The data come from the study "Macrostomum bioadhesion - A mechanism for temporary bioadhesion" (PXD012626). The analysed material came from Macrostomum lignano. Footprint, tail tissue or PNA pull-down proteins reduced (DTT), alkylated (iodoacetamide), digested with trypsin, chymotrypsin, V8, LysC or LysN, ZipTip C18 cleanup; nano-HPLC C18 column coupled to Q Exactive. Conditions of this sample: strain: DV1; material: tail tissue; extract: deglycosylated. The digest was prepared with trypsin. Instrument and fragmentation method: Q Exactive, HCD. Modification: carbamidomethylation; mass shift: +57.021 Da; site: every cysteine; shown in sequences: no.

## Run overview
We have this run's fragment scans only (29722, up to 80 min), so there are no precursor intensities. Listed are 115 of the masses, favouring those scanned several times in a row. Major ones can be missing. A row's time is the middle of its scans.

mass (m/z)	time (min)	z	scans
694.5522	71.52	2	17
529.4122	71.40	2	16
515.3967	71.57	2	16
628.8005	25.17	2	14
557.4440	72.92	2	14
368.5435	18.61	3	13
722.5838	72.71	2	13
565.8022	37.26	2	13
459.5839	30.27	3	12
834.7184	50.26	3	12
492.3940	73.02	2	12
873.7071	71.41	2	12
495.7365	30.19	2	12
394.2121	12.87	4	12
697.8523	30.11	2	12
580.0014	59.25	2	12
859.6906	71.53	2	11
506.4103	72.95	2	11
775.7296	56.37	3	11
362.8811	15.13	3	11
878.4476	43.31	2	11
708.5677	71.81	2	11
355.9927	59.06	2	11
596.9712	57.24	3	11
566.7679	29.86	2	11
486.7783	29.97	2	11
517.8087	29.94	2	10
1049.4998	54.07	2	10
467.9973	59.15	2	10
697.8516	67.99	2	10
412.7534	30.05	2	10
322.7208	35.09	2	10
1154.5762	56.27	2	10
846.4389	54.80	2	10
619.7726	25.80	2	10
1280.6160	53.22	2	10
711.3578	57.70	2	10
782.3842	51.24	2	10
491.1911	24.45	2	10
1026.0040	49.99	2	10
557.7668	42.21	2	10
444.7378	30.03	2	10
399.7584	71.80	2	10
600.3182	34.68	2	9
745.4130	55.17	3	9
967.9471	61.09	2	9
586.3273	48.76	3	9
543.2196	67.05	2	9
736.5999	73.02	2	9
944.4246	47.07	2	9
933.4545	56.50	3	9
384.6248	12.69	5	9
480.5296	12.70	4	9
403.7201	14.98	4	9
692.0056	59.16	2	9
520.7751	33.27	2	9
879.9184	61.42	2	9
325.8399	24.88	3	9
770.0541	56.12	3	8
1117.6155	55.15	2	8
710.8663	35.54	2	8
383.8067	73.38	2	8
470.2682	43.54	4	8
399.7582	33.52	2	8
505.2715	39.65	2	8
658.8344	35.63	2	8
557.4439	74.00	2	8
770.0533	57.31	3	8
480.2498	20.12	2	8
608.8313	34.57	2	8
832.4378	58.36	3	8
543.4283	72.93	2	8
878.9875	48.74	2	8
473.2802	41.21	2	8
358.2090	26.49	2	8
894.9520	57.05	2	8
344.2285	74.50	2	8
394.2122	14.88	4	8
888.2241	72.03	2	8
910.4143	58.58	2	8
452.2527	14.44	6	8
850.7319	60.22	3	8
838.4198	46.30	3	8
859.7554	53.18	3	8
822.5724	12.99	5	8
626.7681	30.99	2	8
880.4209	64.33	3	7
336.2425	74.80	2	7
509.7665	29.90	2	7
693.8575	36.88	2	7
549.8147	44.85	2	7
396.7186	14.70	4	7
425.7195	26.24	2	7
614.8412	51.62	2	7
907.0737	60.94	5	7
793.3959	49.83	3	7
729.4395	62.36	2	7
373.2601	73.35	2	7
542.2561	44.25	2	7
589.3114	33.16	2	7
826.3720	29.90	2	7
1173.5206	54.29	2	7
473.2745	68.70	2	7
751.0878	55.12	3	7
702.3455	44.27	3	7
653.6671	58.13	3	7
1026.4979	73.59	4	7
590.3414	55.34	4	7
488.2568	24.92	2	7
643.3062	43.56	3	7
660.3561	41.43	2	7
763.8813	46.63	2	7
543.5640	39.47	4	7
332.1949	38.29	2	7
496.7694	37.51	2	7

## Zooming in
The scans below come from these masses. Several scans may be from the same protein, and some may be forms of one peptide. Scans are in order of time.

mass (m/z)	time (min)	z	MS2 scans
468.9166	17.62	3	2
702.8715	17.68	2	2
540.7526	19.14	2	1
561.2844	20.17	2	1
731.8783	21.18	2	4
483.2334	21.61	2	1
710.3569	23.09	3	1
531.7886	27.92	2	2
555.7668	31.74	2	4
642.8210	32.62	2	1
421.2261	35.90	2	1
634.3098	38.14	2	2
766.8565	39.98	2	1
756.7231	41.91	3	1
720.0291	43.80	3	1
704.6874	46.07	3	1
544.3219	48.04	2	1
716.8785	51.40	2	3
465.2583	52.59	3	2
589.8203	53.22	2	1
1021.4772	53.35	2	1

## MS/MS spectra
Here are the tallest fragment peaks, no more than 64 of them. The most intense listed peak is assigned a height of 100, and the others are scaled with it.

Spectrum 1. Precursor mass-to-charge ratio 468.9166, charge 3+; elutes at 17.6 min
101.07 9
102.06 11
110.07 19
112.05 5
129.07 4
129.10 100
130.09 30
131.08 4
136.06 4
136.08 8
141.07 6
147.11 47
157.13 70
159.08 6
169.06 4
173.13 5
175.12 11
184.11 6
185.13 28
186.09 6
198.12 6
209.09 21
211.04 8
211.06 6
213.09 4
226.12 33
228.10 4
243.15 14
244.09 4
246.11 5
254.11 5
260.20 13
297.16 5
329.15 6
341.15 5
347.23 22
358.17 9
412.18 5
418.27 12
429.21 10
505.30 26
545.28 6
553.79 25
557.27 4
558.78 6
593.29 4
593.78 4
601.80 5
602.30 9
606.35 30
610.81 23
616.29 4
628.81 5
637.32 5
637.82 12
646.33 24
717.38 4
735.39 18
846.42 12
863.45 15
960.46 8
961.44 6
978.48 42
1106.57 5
Annotation:
* 147.11 = y1
* 260.20 = y2
* 347.23 = y3
* 418.27 = y4
* 505.30 = y5
* 606.35 = y6
* 735.39 = y7
* 863.45 = y8
* 978.48 = y9
* 1106.57 = y10
* 553.79 = y10 2+
* 610.81 = y11 2+
* 646.33 = y12 2+
* 185.13 = b2
* 129.10 = y1-H2O
* 130.09 = y1-NH3
* 717.38 = y7-H2O
* 846.42 = y8-NH3
* 960.46 = y9-H2O
* 961.44 = y9-NH3
* 545.28 = y10-NH3 2+
* 601.80 = y11-H2O 2+
* 602.30 = y11-NH3 2+
* 637.32 = y12-H2O 2+
* 637.82 = y12-NH3 2+
* 157.13 = a2
* 131.08 = internal SA-CO
* 141.07 = internal SA-H2O
* 159.08 = internal SA
* 186.09 = internal AN
* 228.10 = internal SAS-H2O
* 243.15 = internal NK
* 244.09 = internal DQ
* 246.11 = internal SAS
* 358.17 = internal NKD
* 429.21 = internal ANKD
* 101.07 = Q immonium
* 102.06 = E immonium
Best candidate: LANKDQETSASIK, confident, 99%
From: Uncharacterized protein (BOX15_Mlig008834g2, A0A267DLM2)

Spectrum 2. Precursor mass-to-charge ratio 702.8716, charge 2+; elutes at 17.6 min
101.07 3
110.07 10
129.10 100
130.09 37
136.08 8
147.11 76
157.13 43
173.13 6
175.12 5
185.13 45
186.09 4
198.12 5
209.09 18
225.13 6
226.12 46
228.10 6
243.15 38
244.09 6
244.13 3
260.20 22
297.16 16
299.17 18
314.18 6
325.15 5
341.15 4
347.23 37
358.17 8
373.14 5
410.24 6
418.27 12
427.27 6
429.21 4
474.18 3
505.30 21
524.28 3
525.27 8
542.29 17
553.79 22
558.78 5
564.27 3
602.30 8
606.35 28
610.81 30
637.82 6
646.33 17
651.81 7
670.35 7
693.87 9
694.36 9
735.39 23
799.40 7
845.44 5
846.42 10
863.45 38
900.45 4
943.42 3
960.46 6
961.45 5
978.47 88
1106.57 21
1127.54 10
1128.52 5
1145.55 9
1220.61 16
The same neutral mass as scan 1, at another charge and at about the same time. Shared peaks include scan 1's y6, y7, y8, y9, y10, y10 2+, y11 2+ and y12 2+.
Annotation:
* 147.11 = y1
* 260.20 = y2
* 347.23 = y3
* 418.27 = y4
* 505.30 = y5
* 606.35 = y6
* 735.39 = y7
* 863.45 = y8
* 978.47 = y9
* 1106.57 = y10
* 553.79 = y10 2+
* 1220.61 = y11
* 610.81 = y11 2+
* 646.33 = y12 2+
* 185.13 = b2
* 299.17 = b3
* 427.27 = b4
* 542.29 = b5
* 670.35 = b6
* 799.40 = b7
* 900.45 = b8
* 1145.55 = b11
* 129.10 = y1-H2O
* 130.09 = y1-NH3
* 845.44 = y8-H2O
* 846.42 = y8-NH3
* 960.46 = y9-H2O
* 961.45 = y9-NH3
* 602.30 = y11-NH3 2+
* 637.82 = y12-NH3 2+
* 410.24 = b4-NH3
* 524.28 = b5-H2O
* 525.27 = b5-NH3
* 1127.54 = b11-H2O
* 1128.52 = b11-NH3
* 564.27 = b11-H2O 2+
* 157.13 = a2
* 693.87 = p-H2O 2+
* 694.36 = p-NH3 2+
* 186.09 = internal AN
* 243.15 = internal NK
* 244.09 = internal DQ
* 244.13 = internal KD
* 314.18 = internal ANK
* 358.17 = internal NKD
* 373.14 = internal DQE
* 429.21 = internal ANKD
* 474.18 = internal DQET
* 101.07 = Q immonium
Best candidate: LANKDQETSASIK, confident, 99%
From: Uncharacterized protein (BOX15_Mlig008834g2, A0A267DLM2)

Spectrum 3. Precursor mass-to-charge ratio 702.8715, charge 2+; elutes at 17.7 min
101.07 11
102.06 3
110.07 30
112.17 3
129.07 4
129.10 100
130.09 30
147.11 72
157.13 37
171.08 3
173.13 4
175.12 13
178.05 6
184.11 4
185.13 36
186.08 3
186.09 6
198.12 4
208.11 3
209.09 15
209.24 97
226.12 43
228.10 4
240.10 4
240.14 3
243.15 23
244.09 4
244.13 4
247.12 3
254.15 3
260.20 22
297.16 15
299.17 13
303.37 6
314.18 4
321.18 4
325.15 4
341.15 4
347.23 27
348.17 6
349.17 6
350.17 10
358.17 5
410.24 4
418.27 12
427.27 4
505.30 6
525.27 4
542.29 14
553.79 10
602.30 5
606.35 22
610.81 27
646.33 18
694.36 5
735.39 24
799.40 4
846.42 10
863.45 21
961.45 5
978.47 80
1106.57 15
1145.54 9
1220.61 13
The same precursor as scan 2 and at about the same time. Shared peaks include that scan's y7, y8, y9, y10, y10 2+, y11, y11 2+ and y12 2+.
Annotation:
* 147.11 = y1
* 260.20 = y2
* 347.23 = y3
* 418.27 = y4
* 505.30 = y5
* 606.35 = y6
* 735.39 = y7
* 863.45 = y8
* 978.47 = y9
* 1106.57 = y10
* 553.79 = y10 2+
* 1220.61 = y11
* 610.81 = y11 2+
* 646.33 = y12 2+
* 185.13 = b2
* 299.17 = b3
* 427.27 = b4
* 542.29 = b5
* 799.40 = b7
* 1145.54 = b11
* 129.10 = y1-H2O
* 130.09 = y1-NH3
* 846.42 = y8-NH3
* 961.45 = y9-NH3
* 602.30 = y11-NH3 2+
* 410.24 = b4-NH3
* 525.27 = b5-NH3
* 157.13 = a2
* 694.36 = p-NH3 2+
* 186.09 = internal AN
* 243.15 = internal NK
* 244.09 = internal DQ
* 244.13 = internal KD
* 314.18 = internal ANK
* 358.17 = internal NKD
* 101.07 = Q immonium
* 102.06 = E immonium
Best candidate: LANKDQETSASIK, confident, 99%
From: Uncharacterized protein (BOX15_Mlig008834g2, A0A267DLM2)

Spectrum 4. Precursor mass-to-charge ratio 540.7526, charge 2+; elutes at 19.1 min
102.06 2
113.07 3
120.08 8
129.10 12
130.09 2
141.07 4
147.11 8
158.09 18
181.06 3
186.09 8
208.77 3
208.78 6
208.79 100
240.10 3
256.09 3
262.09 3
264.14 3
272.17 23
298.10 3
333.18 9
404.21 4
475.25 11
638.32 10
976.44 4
Annotation:
* 147.11 = y1
* 333.18 = y3
* 404.21 = y4
* 475.25 = y5
* 638.32 = y6
* 186.09 = b2
* 129.10 = y1-H2O
* 130.09 = y1-NH3
* 298.10 = b3-NH3
* 158.09 = a2
* 102.06 = E immonium
Best candidate: NAEQYAAADK, confident, 99%
From: Uncharacterized protein (BOX15_Mlig008834g2, A0A267DLM2)

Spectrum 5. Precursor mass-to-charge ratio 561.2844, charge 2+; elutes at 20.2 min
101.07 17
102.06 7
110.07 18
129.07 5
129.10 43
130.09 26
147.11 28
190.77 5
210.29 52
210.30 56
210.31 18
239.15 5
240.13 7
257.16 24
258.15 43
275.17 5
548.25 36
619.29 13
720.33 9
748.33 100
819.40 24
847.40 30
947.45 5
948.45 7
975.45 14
Annotation:
* 147.11 = y1
* 275.17 = y2
* 548.25 = b4
* 619.29 = b5
* 748.33 = b6
* 847.40 = b7
* 975.45 = b8
* 129.10 = y1-H2O
* 130.09 = y1-NH3
* 257.16 = y2-H2O
* 258.15 = y2-NH3
* 947.45 = y8-H2O
* 720.33 = a6
* 819.40 = a7
* 101.07 = Q immonium
* 102.06 = E immonium
Best candidate: RFEDAEVQK, confident, 99%
From: Uncharacterized protein (BOX15_Mlig008834g2, A0A267DLM2)

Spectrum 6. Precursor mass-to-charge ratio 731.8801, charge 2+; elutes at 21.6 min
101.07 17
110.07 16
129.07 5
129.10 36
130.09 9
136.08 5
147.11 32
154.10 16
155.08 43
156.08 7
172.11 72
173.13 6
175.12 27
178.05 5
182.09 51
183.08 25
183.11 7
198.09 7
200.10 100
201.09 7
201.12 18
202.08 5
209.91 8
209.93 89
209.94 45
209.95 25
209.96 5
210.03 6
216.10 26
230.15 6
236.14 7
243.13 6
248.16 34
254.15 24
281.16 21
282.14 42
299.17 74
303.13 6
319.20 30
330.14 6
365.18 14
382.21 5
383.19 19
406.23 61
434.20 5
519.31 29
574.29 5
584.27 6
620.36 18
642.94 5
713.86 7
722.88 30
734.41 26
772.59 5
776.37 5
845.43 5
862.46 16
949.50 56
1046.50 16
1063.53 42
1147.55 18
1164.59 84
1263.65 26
Annotation:
* 147.11 = y1
* 248.16 = y2
* 319.20 = y3
* 406.23 = y4
* 519.31 = y5
* 620.36 = y6
* 734.41 = y7
* 862.46 = y8
* 949.50 = y9
* 1063.53 = y10
* 1164.59 = y11
* 1263.65 = y12
* 200.10 = b2
* 299.17 = b3
* 129.10 = y1-H2O
* 130.09 = y1-NH3
* 230.15 = y2-H2O
* 845.43 = y8-NH3
* 1046.50 = y10-NH3
* 1147.55 = y11-NH3
* 574.29 = y11-NH3 2+
* 182.09 = b2-H2O
* 183.08 = b2-NH3
* 281.16 = b3-H2O
* 282.14 = b3-NH3
* 382.21 = b4-H2O
* 383.19 = b4-NH3
* 584.27 = b6-NH3
* 101.07 = a1
* 172.11 = a2
* 722.88 = p-H2O 2+
* 173.13 = internal VT-CO
* 183.11 = internal VT-H2O
* 198.09 = internal TN-H2O
* 201.12 = internal VT
* 202.08 = internal NS
* 216.10 = internal TN
* 303.13 = internal TNS
* 330.14 = internal NSQ
Best candidate: QAVTNSQNTLSATK, confident, 99%
From: Uncharacterized protein (BOX15_Mlig008834g2, A0A267DLM2)

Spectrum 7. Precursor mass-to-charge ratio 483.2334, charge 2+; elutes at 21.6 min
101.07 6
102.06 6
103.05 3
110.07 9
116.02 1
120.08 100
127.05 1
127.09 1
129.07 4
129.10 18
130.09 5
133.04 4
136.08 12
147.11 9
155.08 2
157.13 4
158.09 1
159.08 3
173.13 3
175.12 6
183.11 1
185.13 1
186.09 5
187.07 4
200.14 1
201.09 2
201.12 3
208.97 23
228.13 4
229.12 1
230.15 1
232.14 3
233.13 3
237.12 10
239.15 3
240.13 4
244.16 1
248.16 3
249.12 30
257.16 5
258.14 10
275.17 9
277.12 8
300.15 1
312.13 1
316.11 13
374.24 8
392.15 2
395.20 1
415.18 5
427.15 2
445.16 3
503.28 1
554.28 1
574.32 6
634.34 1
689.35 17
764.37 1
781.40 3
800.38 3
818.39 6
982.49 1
Compared with scan 5, this peptide measures about 156.10 Da lighter. Recurring here: scan 5's y1 and y2. Moved by the same mass: that scan's b4 to 392.15 (b3 here).
Annotation:
* 147.11 = y1
* 275.17 = y2
* 374.24 = y3
* 503.28 = y4
* 574.32 = y5
* 689.35 = y6
* 818.39 = y7
* 277.12 = b2
* 392.15 = b3
* 129.10 = y1-H2O
* 130.09 = y1-NH3
* 257.16 = y2-H2O
* 258.14 = y2-NH3
* 800.38 = y7-H2O
* 249.12 = a2
* 159.08 = internal DA-CO
* 187.07 = internal DA
* 200.14 = internal VQ-CO
* 201.09 = internal AE
* 201.12 = internal EV-CO
* 228.13 = internal VQ
* 229.12 = internal EV
* 300.15 = internal AEV
* 316.11 = internal EDA
* 415.18 = internal DAEV
* 445.16 = internal EDAE
* 101.07 = Q immonium
* 102.06 = E immonium
* 120.08 = F immonium
Best candidate: FEDAEVQK, confident, 99%
From: Uncharacterized protein (BOX15_Mlig008834g2, A0A267DLM2)

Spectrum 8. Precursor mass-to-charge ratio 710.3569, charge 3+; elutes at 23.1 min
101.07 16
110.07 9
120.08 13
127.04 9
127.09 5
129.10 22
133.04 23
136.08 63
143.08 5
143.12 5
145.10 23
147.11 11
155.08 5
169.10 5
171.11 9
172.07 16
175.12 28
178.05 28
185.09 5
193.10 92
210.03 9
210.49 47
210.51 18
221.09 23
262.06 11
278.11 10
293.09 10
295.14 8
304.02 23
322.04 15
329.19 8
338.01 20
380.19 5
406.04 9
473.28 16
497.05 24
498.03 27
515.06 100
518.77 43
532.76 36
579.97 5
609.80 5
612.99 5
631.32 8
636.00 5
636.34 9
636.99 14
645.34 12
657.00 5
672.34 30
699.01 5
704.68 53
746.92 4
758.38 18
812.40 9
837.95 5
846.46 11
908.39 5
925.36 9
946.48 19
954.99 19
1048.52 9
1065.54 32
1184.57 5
Annotation: none made
Best candidate: none found

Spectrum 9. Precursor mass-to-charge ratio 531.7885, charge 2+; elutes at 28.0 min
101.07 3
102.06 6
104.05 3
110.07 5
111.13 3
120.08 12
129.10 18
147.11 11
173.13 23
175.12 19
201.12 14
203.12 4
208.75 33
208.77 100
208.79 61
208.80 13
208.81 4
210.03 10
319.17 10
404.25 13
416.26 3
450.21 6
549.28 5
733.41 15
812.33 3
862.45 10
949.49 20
Annotation:
* 147.11 = y1
* 404.25 = y4
* 733.41 = y7
* 862.45 = y8
* 949.49 = y9
* 201.12 = b2
* 129.10 = y1-H2O
* 173.13 = a2
* 102.06 = E immonium
Best candidate: LSESLETGVK, confident, 99%
From: Uncharacterized protein (BOX15_Mlig009193g1, A0A267G065)

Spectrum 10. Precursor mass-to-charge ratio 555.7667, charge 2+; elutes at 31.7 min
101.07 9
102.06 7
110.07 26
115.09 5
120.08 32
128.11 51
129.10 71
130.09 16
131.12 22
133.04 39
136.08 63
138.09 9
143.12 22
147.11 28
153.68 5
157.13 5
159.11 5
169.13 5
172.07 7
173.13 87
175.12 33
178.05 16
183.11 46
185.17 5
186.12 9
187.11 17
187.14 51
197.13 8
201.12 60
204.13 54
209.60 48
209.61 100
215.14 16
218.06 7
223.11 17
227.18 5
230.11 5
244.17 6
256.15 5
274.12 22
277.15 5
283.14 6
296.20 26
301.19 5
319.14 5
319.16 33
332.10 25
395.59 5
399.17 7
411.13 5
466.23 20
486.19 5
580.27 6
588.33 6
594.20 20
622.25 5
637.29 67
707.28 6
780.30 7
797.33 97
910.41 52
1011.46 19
Annotation:
* 147.11 = y1
* 204.13 = y2
* 319.16 = y3
* 466.23 = y4
* 580.27 = y5
* 637.29 = y6
* 797.33 = y7
* 399.17 = y7 2+
* 910.41 = y8
* 1011.46 = y9
* 201.12 = b2
* 129.10 = y1-H2O
* 130.09 = y1-NH3
* 186.12 = y2-H2O
* 187.11 = y2-NH3
* 780.30 = y7-NH3
* 183.11 = b2-H2O
* 296.20 = b3-H2O
* 173.13 = a2
* 172.07 = internal GN
* 187.14 = internal TL-CO
* 197.13 = internal TL-H2O
* 215.14 = internal TL
* 218.06 = internal CG
* 274.12 = internal LC
* 319.14 = internal GNF
* 332.10 = internal CGN
* 120.08 = F immonium
* 133.04 = C(cam) immonium
Best candidate: VTLCGNFDGK, confident, 99%
From: Uncharacterized protein (BOX15_Mlig009193g1, A0A267G065)

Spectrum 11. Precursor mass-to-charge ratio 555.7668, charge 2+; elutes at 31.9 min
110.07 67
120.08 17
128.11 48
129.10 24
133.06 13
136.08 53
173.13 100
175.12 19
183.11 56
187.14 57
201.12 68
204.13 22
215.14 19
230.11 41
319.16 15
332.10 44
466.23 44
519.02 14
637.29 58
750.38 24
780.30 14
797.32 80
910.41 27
Same precursor as scan 10 and at about the same time. Shared peaks include scan 10's b2, y2, y3, y4, y6, y7 and y8.
Annotation:
* 204.13 = y2
* 319.16 = y3
* 466.23 = y4
* 637.29 = y6
* 797.32 = y7
* 910.41 = y8
* 201.12 = b2
* 129.10 = y1-H2O
* 780.30 = y7-NH3
* 183.11 = b2-H2O
* 173.13 = a2
* 187.14 = internal TL-CO
* 215.14 = internal TL
* 332.10 = internal CGN
* 120.08 = F immonium
Best candidate: VTLCGNFDGK, confident, 99%
From: Uncharacterized protein (BOX15_Mlig009193g1, A0A267G065)

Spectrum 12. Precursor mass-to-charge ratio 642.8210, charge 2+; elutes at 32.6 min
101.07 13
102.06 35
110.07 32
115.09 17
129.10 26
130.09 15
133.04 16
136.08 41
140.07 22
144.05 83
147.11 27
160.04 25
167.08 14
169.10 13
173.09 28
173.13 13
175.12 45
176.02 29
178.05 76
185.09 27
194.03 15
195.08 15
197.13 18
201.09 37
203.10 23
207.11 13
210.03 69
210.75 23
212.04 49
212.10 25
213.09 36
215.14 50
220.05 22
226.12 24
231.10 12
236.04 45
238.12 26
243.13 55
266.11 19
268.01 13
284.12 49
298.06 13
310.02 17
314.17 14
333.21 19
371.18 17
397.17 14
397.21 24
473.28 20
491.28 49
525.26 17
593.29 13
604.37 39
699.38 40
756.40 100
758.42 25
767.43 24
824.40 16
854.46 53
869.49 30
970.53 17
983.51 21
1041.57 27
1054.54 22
Annotation:
* 147.11 = y1
* 333.21 = y3
* 491.28 = y5
* 604.37 = y6
* 767.43 = y7
* 854.46 = y8
* 983.51 = y9
* 1054.54 = y10
* 231.10 = b2
* 129.10 = y1-H2O
* 130.09 = y1-NH3
* 213.09 = b2-H2O
* 284.12 = b3-H2O
* 102.06 = a1
* 203.10 = a2
* 136.08 = Y immonium
Best candidate: ETAESYLGTSVK, confident, 99%
From: Uncharacterized protein (BOX15_Mlig008834g2, A0A267DLM2)

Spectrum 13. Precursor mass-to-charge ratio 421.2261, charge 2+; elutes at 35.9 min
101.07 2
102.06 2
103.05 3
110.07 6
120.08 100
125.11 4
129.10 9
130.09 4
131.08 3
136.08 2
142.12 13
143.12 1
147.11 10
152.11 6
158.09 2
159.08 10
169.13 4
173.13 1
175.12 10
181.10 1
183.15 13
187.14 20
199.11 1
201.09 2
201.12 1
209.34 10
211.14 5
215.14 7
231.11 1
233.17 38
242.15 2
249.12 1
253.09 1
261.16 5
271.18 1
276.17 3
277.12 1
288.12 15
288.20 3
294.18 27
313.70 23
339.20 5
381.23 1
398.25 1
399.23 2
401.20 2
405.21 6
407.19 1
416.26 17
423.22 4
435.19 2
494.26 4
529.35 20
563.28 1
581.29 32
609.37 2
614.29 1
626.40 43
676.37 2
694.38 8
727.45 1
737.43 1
Annotation:
* 147.11 = y1
* 294.18 = y2
* 423.22 = y3
* 494.26 = y4
* 581.29 = y5
* 694.38 = y6
* 261.16 = b2
* 129.10 = y1-H2O
* 130.09 = y1-NH3
* 276.17 = y2-H2O
* 405.21 = y3-H2O
* 563.28 = y5-H2O
* 676.37 = y6-H2O
* 233.17 = a2
* 131.08 = internal SA-CO
* 159.08 = internal SA
* 173.13 = internal LS-CO
* 201.09 = internal AE
* 201.12 = internal LS
* 249.12 = internal EF-CO
* 277.12 = internal EF
* 288.12 = internal SAE
* 401.20 = internal LSAE
* 435.19 = internal SAEF
* 102.06 = E immonium
* 120.08 = F immonium
Best candidate: FLSAEFK, confident, 99%
From: Uncharacterized protein (BOX15_Mlig008834g2, A0A267DLM2)

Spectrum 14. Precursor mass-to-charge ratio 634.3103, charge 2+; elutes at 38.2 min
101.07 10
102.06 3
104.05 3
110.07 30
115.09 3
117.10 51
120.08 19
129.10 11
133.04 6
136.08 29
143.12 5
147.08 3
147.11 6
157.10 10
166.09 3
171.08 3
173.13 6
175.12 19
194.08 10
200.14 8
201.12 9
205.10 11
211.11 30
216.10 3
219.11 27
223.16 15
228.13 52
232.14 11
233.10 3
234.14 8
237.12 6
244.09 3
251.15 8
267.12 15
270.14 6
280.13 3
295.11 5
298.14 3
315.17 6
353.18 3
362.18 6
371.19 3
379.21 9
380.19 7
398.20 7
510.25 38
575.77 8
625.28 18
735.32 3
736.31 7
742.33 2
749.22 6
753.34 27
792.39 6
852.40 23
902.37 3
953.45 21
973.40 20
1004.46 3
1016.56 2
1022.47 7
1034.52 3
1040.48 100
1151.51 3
Annotation:
* 175.12 = y1
* 232.14 = y2
* 379.21 = y3
* 510.25 = y4
* 625.28 = y5
* 753.34 = y6
* 852.40 = y7
* 953.45 = y8
* 1040.48 = y9
* 228.13 = b2
* 315.17 = b3
* 362.18 = y3-NH3
* 735.32 = y6-H2O
* 736.31 = y6-NH3
* 1022.47 = y9-H2O
* 1151.51 = y10-NH3
* 575.77 = y10-H2O 2+
* 211.11 = b2-NH3
* 298.14 = b3-NH3
* 398.20 = b4-H2O
* 200.14 = a2
* 173.13 = internal TV-CO
* 201.12 = internal TV
* 216.10 = internal QS
* 244.09 = internal QD
* 101.07 = Q immonium
* 104.05 = M immonium
* 120.08 = F immonium
Best candidate: VQSTVQDMFGR, confident, 99%
From: Uncharacterized protein (BOX15_Mlig008834g2, A0A267DLM2)

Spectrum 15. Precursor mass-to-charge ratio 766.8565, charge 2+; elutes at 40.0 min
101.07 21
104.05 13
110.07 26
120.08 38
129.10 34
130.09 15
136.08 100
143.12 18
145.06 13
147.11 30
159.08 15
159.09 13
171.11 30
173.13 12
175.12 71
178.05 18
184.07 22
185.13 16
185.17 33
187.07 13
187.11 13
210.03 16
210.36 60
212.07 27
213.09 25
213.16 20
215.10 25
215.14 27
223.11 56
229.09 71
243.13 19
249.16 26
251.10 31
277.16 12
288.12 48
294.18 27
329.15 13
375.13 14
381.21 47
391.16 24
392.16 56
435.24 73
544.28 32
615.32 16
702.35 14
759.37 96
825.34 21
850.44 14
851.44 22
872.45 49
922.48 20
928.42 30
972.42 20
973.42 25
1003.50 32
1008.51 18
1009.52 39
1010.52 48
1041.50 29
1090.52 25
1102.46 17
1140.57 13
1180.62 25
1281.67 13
Annotation:
* 147.11 = y1
* 294.18 = y2
* 381.21 = y3
* 544.28 = y4
* 615.32 = y5
* 702.35 = y6
* 759.37 = y7
* 872.45 = y8
* 1003.50 = y9
* 1090.52 = y10
* 215.10 = b2
* 329.15 = b3
* 129.10 = y1-H2O
* 130.09 = y1-NH3
* 277.16 = y2-NH3
* 972.42 = b10-NH3
* 187.11 = a2
* 104.05 = M immonium
* 120.08 = F immonium
* 136.08 = Y immonium
* 973.42 = b10-NH3 13C
Best candidate: VDNNSMIGSAYSFK, confident, 99%
From: Uncharacterized protein (BOX15_Mlig009193g1, A0A267G065)

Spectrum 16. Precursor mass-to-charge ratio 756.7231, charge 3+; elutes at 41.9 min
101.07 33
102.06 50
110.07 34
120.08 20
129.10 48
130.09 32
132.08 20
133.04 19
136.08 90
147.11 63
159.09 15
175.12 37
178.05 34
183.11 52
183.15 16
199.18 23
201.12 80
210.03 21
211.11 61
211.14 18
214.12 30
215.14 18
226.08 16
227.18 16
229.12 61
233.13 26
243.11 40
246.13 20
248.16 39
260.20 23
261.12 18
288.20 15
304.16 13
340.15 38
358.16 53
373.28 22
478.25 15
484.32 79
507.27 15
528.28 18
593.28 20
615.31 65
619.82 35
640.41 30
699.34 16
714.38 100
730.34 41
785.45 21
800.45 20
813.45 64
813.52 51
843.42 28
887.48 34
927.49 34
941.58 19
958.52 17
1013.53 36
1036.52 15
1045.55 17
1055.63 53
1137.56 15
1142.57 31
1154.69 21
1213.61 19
Annotation:
* 147.11 = y1
* 248.16 = y2
* 478.25 = y4
* 593.28 = y5
* 730.34 = y6
* 843.42 = y7
* 1013.53 = y9
* 507.27 = y9 2+
* 1142.57 = y10
* 1213.61 = y11
* 615.31 = b5
* 714.38 = b6
* 813.45 = b7
* 927.49 = b8
* 528.28 = b9 2+
* 129.10 = y1-H2O
* 130.09 = y1-NH3
* 785.45 = a7
* 101.07 = Q immonium
* 102.06 = E immonium
* 110.07 = H immonium
Best candidate: RETVEVVNQAEGIIHDTETK, confident, 99%
From: Uncharacterized protein (BOX15_Mlig008834g2, A0A267DLM2)
Likely also present: EVEVNQGAQALLLK (2+, m/z 756.43): b2 229.12, y2 260.20, b3 358.16, y3 373.28, y8 813.52, y9 941.58, y11 1154.69

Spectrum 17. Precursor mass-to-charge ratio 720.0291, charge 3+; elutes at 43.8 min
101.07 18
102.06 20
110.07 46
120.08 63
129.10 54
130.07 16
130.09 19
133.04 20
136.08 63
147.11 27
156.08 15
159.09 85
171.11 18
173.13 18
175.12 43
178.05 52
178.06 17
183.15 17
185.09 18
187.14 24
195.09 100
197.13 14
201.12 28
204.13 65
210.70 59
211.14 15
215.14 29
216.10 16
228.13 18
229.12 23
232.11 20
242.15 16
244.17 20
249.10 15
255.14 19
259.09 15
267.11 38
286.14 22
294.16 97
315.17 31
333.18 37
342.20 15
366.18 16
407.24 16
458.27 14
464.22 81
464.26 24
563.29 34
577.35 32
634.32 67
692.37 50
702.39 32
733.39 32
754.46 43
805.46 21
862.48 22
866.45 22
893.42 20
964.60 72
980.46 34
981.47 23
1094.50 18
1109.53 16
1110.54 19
Annotation:
* 147.11 = y1
* 204.13 = y2
* 333.18 = y3
* 464.22 = y4
* 563.29 = y5
* 634.32 = y6
* 733.39 = y7
* 893.42 = y8
* 980.46 = y9
* 1094.50 = y10
* 195.09 = b2
* 294.16 = b3
* 407.24 = b4
* 464.26 = b5
* 577.35 = b6
* 692.37 = b7
* 805.46 = b8
* 862.48 = b9
* 129.10 = y1-H2O
* 130.09 = y1-NH3
* 315.17 = y3-H2O
* 171.11 = internal IG
* 201.12 = internal ID-CO
* 216.10 = internal TN
* 229.12 = internal ID
* 286.14 = internal GID
* 342.20 = internal IDL
* 102.06 = E immonium
* 110.07 = H immonium
* 133.04 = C(cam) immonium
Best candidate: GHVIGIDLGTTNSCVAVMEGK, confident, 99%
From: Uncharacterized protein (BOX15_Mlig008834g2, A0A267DLM2)

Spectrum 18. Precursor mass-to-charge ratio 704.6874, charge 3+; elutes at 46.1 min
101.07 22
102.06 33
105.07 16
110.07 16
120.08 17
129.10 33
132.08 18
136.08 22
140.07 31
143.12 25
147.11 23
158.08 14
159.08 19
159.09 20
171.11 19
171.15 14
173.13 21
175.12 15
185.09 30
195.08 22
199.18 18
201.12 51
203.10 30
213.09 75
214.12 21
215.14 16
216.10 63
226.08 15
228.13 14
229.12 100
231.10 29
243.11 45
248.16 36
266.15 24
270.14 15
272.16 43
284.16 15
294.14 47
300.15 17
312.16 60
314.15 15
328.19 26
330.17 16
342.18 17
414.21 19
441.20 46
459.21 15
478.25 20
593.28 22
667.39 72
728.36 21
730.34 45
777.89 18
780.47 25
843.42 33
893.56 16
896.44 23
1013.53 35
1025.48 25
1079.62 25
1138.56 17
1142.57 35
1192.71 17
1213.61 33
Compared with scan 16, the neutral mass is about 156.11 Da lighter. The peaks in common include scan 16's y2, y4, y5, y6, y7, y9, y10 and y11. Shifted by that mass: that scan's b5 to 459.21 (b4 here).
Annotation:
* 147.11 = y1
* 248.16 = y2
* 478.25 = y4
* 593.28 = y5
* 730.34 = y6
* 843.42 = y7
* 1013.53 = y9
* 1142.57 = y10
* 1213.61 = y11
* 728.36 = y13 2+
* 777.89 = y14 2+
* 231.10 = b2
* 330.17 = b3
* 459.21 = b4
* 129.10 = y1-H2O
* 213.09 = b2-H2O
* 312.16 = b3-H2O
* 441.20 = b4-H2O
* 102.06 = a1
* 203.10 = a2
* 300.15 = internal EGI
* 314.15 = internal NQA
* 328.19 = internal VEV
* 342.18 = internal VNQ
* 101.07 = Q immonium
* 110.07 = H immonium
Best candidate: ETVEVVNQAEGIIHDTETK, confident, 99%
From: Uncharacterized protein (BOX15_Mlig008834g2, A0A267DLM2)

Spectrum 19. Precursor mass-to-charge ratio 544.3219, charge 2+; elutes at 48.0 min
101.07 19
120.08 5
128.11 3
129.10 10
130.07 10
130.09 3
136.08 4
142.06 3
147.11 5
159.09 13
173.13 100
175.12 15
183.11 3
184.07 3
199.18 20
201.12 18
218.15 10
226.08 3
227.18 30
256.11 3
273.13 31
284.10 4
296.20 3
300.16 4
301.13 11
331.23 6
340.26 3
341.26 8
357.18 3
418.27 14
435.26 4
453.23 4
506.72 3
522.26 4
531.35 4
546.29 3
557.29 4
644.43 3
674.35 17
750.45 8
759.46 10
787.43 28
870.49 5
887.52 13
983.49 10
Annotation:
* 147.11 = y1
* 218.15 = y2
* 331.23 = y3
* 418.27 = y4
* 531.35 = y5
* 644.43 = y6
* 759.46 = y7
* 887.52 = y8
* 201.12 = b2
* 870.49 = b8
* 129.10 = y1-H2O
* 130.09 = y1-NH3
* 435.26 = y8-H2O 2+
* 183.11 = b2-H2O
* 173.13 = a2
* 199.18 = internal LL-CO
* 227.18 = internal LL
* 357.18 = internal QDL
* 101.07 = Q immonium
Best candidate: TVQDLLSLAK, confident, 99%
From: DNA_MISMATCH_REPAIR_2 domain-containing protein (A0A1I8FNJ3)

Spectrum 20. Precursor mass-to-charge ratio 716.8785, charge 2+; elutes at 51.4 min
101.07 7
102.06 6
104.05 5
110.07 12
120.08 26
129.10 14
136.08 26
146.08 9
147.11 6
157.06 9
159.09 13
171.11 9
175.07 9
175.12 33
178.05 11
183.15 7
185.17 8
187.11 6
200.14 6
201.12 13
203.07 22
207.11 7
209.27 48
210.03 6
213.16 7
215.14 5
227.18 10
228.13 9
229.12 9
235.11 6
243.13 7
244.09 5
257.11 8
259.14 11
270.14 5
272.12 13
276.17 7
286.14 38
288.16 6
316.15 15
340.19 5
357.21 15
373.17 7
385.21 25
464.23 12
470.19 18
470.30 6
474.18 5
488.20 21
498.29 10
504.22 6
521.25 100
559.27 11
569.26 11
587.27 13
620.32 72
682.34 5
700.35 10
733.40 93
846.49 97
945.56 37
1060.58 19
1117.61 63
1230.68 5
Annotation:
* 175.12 = y1
* 276.17 = y2
* 464.23 = y4
* 521.25 = y5
* 620.32 = y6
* 733.40 = y7
* 846.49 = y8
* 945.56 = y9
* 1060.58 = y10
* 1117.61 = y11
* 1230.68 = y12
* 203.07 = b2
* 316.15 = b3
* 373.17 = b4
* 488.20 = b5
* 587.27 = b6
* 700.35 = b7
* 259.14 = y2-NH3
* 504.22 = y5-NH3
* 470.19 = b5-H2O
* 569.26 = b6-H2O
* 682.34 = b7-H2O
* 175.07 = a2
* 288.16 = a3
* 559.27 = a6
* 171.11 = internal IG
* 185.17 = internal VL-CO
* 201.12 = internal DI-CO
* 213.16 = internal VL
* 227.18 = internal LL
* 229.12 = internal DI
* 272.12 = internal GDV
* 286.14 = internal DIG
* 385.21 = internal IGDV
* 104.05 = M immonium
Best candidate: SDIGDVLLVGGMTR, confident, 99%
From: Uncharacterized protein (BOX15_Mlig008834g2, A0A267DLM2)

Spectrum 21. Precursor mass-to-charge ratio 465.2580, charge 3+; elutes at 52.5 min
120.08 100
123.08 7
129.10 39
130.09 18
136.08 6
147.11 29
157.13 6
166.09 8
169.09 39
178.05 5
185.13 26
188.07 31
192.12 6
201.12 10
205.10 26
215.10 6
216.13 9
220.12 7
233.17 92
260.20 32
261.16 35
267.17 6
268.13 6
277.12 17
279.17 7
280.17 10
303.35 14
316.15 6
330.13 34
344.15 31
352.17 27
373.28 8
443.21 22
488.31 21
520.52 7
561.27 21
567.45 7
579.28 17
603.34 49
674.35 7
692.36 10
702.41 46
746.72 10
Annotation:
* 147.11 = y1
* 260.20 = y2
* 373.28 = y3
* 488.31 = y4
* 603.34 = y5
* 702.41 = y6
* 216.13 = b2
* 579.28 = b5
* 692.36 = b6
* 129.10 = y1-H2O
* 130.09 = y1-NH3
* 561.27 = b5-H2O
* 674.35 = b6-H2O
* 201.12 = internal SL
* 215.10 = internal VD
* 277.12 = internal FE
* 330.13 = internal VDD
* 344.15 = internal DDL
* 443.21 = internal LVDD
* 120.08 = F immonium
Best candidate: SKFESLVDDLIK, confident, 99%
From: Uncharacterized protein (BOX15_Mlig008834g2, A0A267DLM2)

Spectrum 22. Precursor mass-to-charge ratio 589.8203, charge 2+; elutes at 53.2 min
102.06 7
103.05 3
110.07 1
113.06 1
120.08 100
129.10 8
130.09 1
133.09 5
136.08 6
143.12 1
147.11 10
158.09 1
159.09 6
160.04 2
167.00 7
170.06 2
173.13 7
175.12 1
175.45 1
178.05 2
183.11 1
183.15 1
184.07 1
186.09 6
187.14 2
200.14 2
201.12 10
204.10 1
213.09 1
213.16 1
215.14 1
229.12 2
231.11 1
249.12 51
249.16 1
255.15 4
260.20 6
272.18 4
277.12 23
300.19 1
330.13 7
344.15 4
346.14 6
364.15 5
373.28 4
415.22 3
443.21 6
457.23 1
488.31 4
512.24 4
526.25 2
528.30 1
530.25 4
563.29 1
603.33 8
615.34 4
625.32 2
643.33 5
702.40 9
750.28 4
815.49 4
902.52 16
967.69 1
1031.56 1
Against scan 21, the neutral mass is about 215.13 Da lighter. Shared peaks include that scan's y1, y2, y3, y4, y5 and y6. Moved by the same mass: scan 21's b5 to 364.15 (b3 here).
Annotation:
* 147.11 = y1
* 260.20 = y2
* 373.28 = y3
* 488.31 = y4
* 603.33 = y5
* 702.40 = y6
* 815.49 = y7
* 902.52 = y8
* 1031.56 = y9
* 277.12 = b2
* 364.15 = b3
* 129.10 = y1-H2O
* 130.09 = y1-NH3
* 346.14 = b3-H2O
* 249.12 = a2
* 173.13 = internal SL-CO
* 183.11 = internal SL-H2O
* 201.12 = internal SL
* 213.16 = internal LV
* 229.12 = internal DL
* 300.19 = internal SLV
* 330.13 = internal VDD
* 344.15 = internal DDL
* 415.22 = internal SLVD
* 443.21 = internal LVDD
* 457.23 = internal DDLI
* 102.06 = E immonium
* 120.08 = F immonium
Best candidate: FESLVDDLIK, confident, 99%
From: Uncharacterized protein (BOX15_Mlig008834g2, A0A267DLM2)

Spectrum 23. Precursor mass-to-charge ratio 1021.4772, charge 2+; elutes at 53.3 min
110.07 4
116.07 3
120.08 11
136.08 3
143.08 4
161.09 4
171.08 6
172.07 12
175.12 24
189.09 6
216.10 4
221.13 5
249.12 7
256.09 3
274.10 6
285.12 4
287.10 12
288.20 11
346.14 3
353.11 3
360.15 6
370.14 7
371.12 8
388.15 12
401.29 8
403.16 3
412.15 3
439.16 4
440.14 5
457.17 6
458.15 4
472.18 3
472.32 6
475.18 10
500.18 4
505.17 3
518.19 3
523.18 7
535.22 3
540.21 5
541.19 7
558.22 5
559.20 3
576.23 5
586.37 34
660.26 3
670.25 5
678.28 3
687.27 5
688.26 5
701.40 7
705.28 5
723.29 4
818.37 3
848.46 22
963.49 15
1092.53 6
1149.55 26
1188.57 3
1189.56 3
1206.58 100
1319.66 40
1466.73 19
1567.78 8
Annotation:
* 175.12 = y1
* 288.20 = y2
* 401.29 = y3
* 472.32 = y4
* 586.37 = y5
* 701.40 = y6
* 848.46 = y7
* 963.49 = y8
* 1092.53 = y9
* 1149.55 = y10
* 1206.58 = y11
* 1319.66 = y12
* 1466.73 = y13
* 1567.78 = y14
* 189.09 = b2
* 360.15 = b4
* 475.18 = b5
* 576.23 = b6
* 723.29 = b7
* 1188.57 = y11-H2O
* 1189.56 = y11-NH3
* 171.08 = b2-H2O
* 285.12 = b3-H2O
* 457.17 = b5-H2O
* 458.15 = b5-NH3
* 558.22 = b6-H2O
* 559.20 = b6-NH3
* 705.28 = b7-H2O
* 818.37 = b8-H2O
* 161.09 = a2
* 172.07 = internal NG
* 216.10 = internal TN
* 221.13 = internal TF-CO
* 249.12 = internal TF
* 256.09 = internal GDT-H2O
* 274.10 = internal GDT
* 287.10 = internal NGD
* 388.15 = internal TNGD
* 120.08 = F immonium
Best candidate: STNGDTFLGGEDFDNALLR, confident, 99%
From: Uncharacterized protein (BOX15_Mlig008834g2, A0A267DLM2)

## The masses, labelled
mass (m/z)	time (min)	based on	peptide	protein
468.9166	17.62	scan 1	LANKDQETSASIK	Uncharacterized protein (A0A267DLM2)
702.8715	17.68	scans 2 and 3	LANKDQETSASIK	Uncharacterized protein (A0A267DLM2)
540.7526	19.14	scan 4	NAEQYAAADK	Uncharacterized protein (A0A267DLM2)
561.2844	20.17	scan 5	RFEDAEVQK	Uncharacterized protein (A0A267DLM2)
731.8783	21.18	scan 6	QAVTNSQNTLSATK	Uncharacterized protein (A0A267DLM2)
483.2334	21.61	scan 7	FEDAEVQK	Uncharacterized protein (A0A267DLM2)
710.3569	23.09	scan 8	unknown	-
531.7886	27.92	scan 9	LSESLETGVK	Uncharacterized protein (A0A267G065)
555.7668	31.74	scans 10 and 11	VTLCGNFDGK	Uncharacterized protein (A0A267G065)
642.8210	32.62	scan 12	ETAESYLGTSVK	Uncharacterized protein (A0A267DLM2)
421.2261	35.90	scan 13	FLSAEFK	Uncharacterized protein (A0A267DLM2)
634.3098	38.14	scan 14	VQSTVQDMFGR	Uncharacterized protein (A0A267DLM2)
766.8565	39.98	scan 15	VDNNSMIGSAYSFK	Uncharacterized protein (A0A267G065)
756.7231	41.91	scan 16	RETVEVVNQAEGIIHDTETK	Uncharacterized protein (A0A267DLM2)
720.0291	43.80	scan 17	GHVIGIDLGTTNSCVAVMEGK	Uncharacterized protein (A0A267DLM2)
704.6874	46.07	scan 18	ETVEVVNQAEGIIHDTETK	Uncharacterized protein (A0A267DLM2)
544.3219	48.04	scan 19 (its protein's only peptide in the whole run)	TVQDLLSLAK	DNA_MISMATCH_REPAIR_2 domain-containing protein (A0A1I8FNJ3) (rests on one peptide)
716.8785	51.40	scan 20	SDIGDVLLVGGMTR	Uncharacterized protein (A0A267DLM2)
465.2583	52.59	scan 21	SKFESLVDDLIK	Uncharacterized protein (A0A267DLM2)
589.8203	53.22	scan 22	FESLVDDLIK	Uncharacterized protein (A0A267DLM2)
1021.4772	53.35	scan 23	STNGDTFLGGEDFDNALLR	Uncharacterized protein (A0A267DLM2)

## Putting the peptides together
- Scans 1, 2, 3, 4, 5, 6, 7, 12, 13, 14, 16, 17, 18, 20, 21, 22 and 23: 15 peptides of Uncharacterized protein (BOX15_Mlig008834g2, A0A267DLM2). These scans cover residues 37-57, 92-105, 111-119, 160-171, 250-275, 333-344, 362-375, 379-389, 548-557, 560-579 and 606-618 of its 680 residues.
- Scans 9, 10, 11 and 15: 3 peptides of Uncharacterized protein (BOX15_Mlig009193g1, A0A267G065). These scans cover residues 197-206, 236-249 and 256-265 of its 282 residues.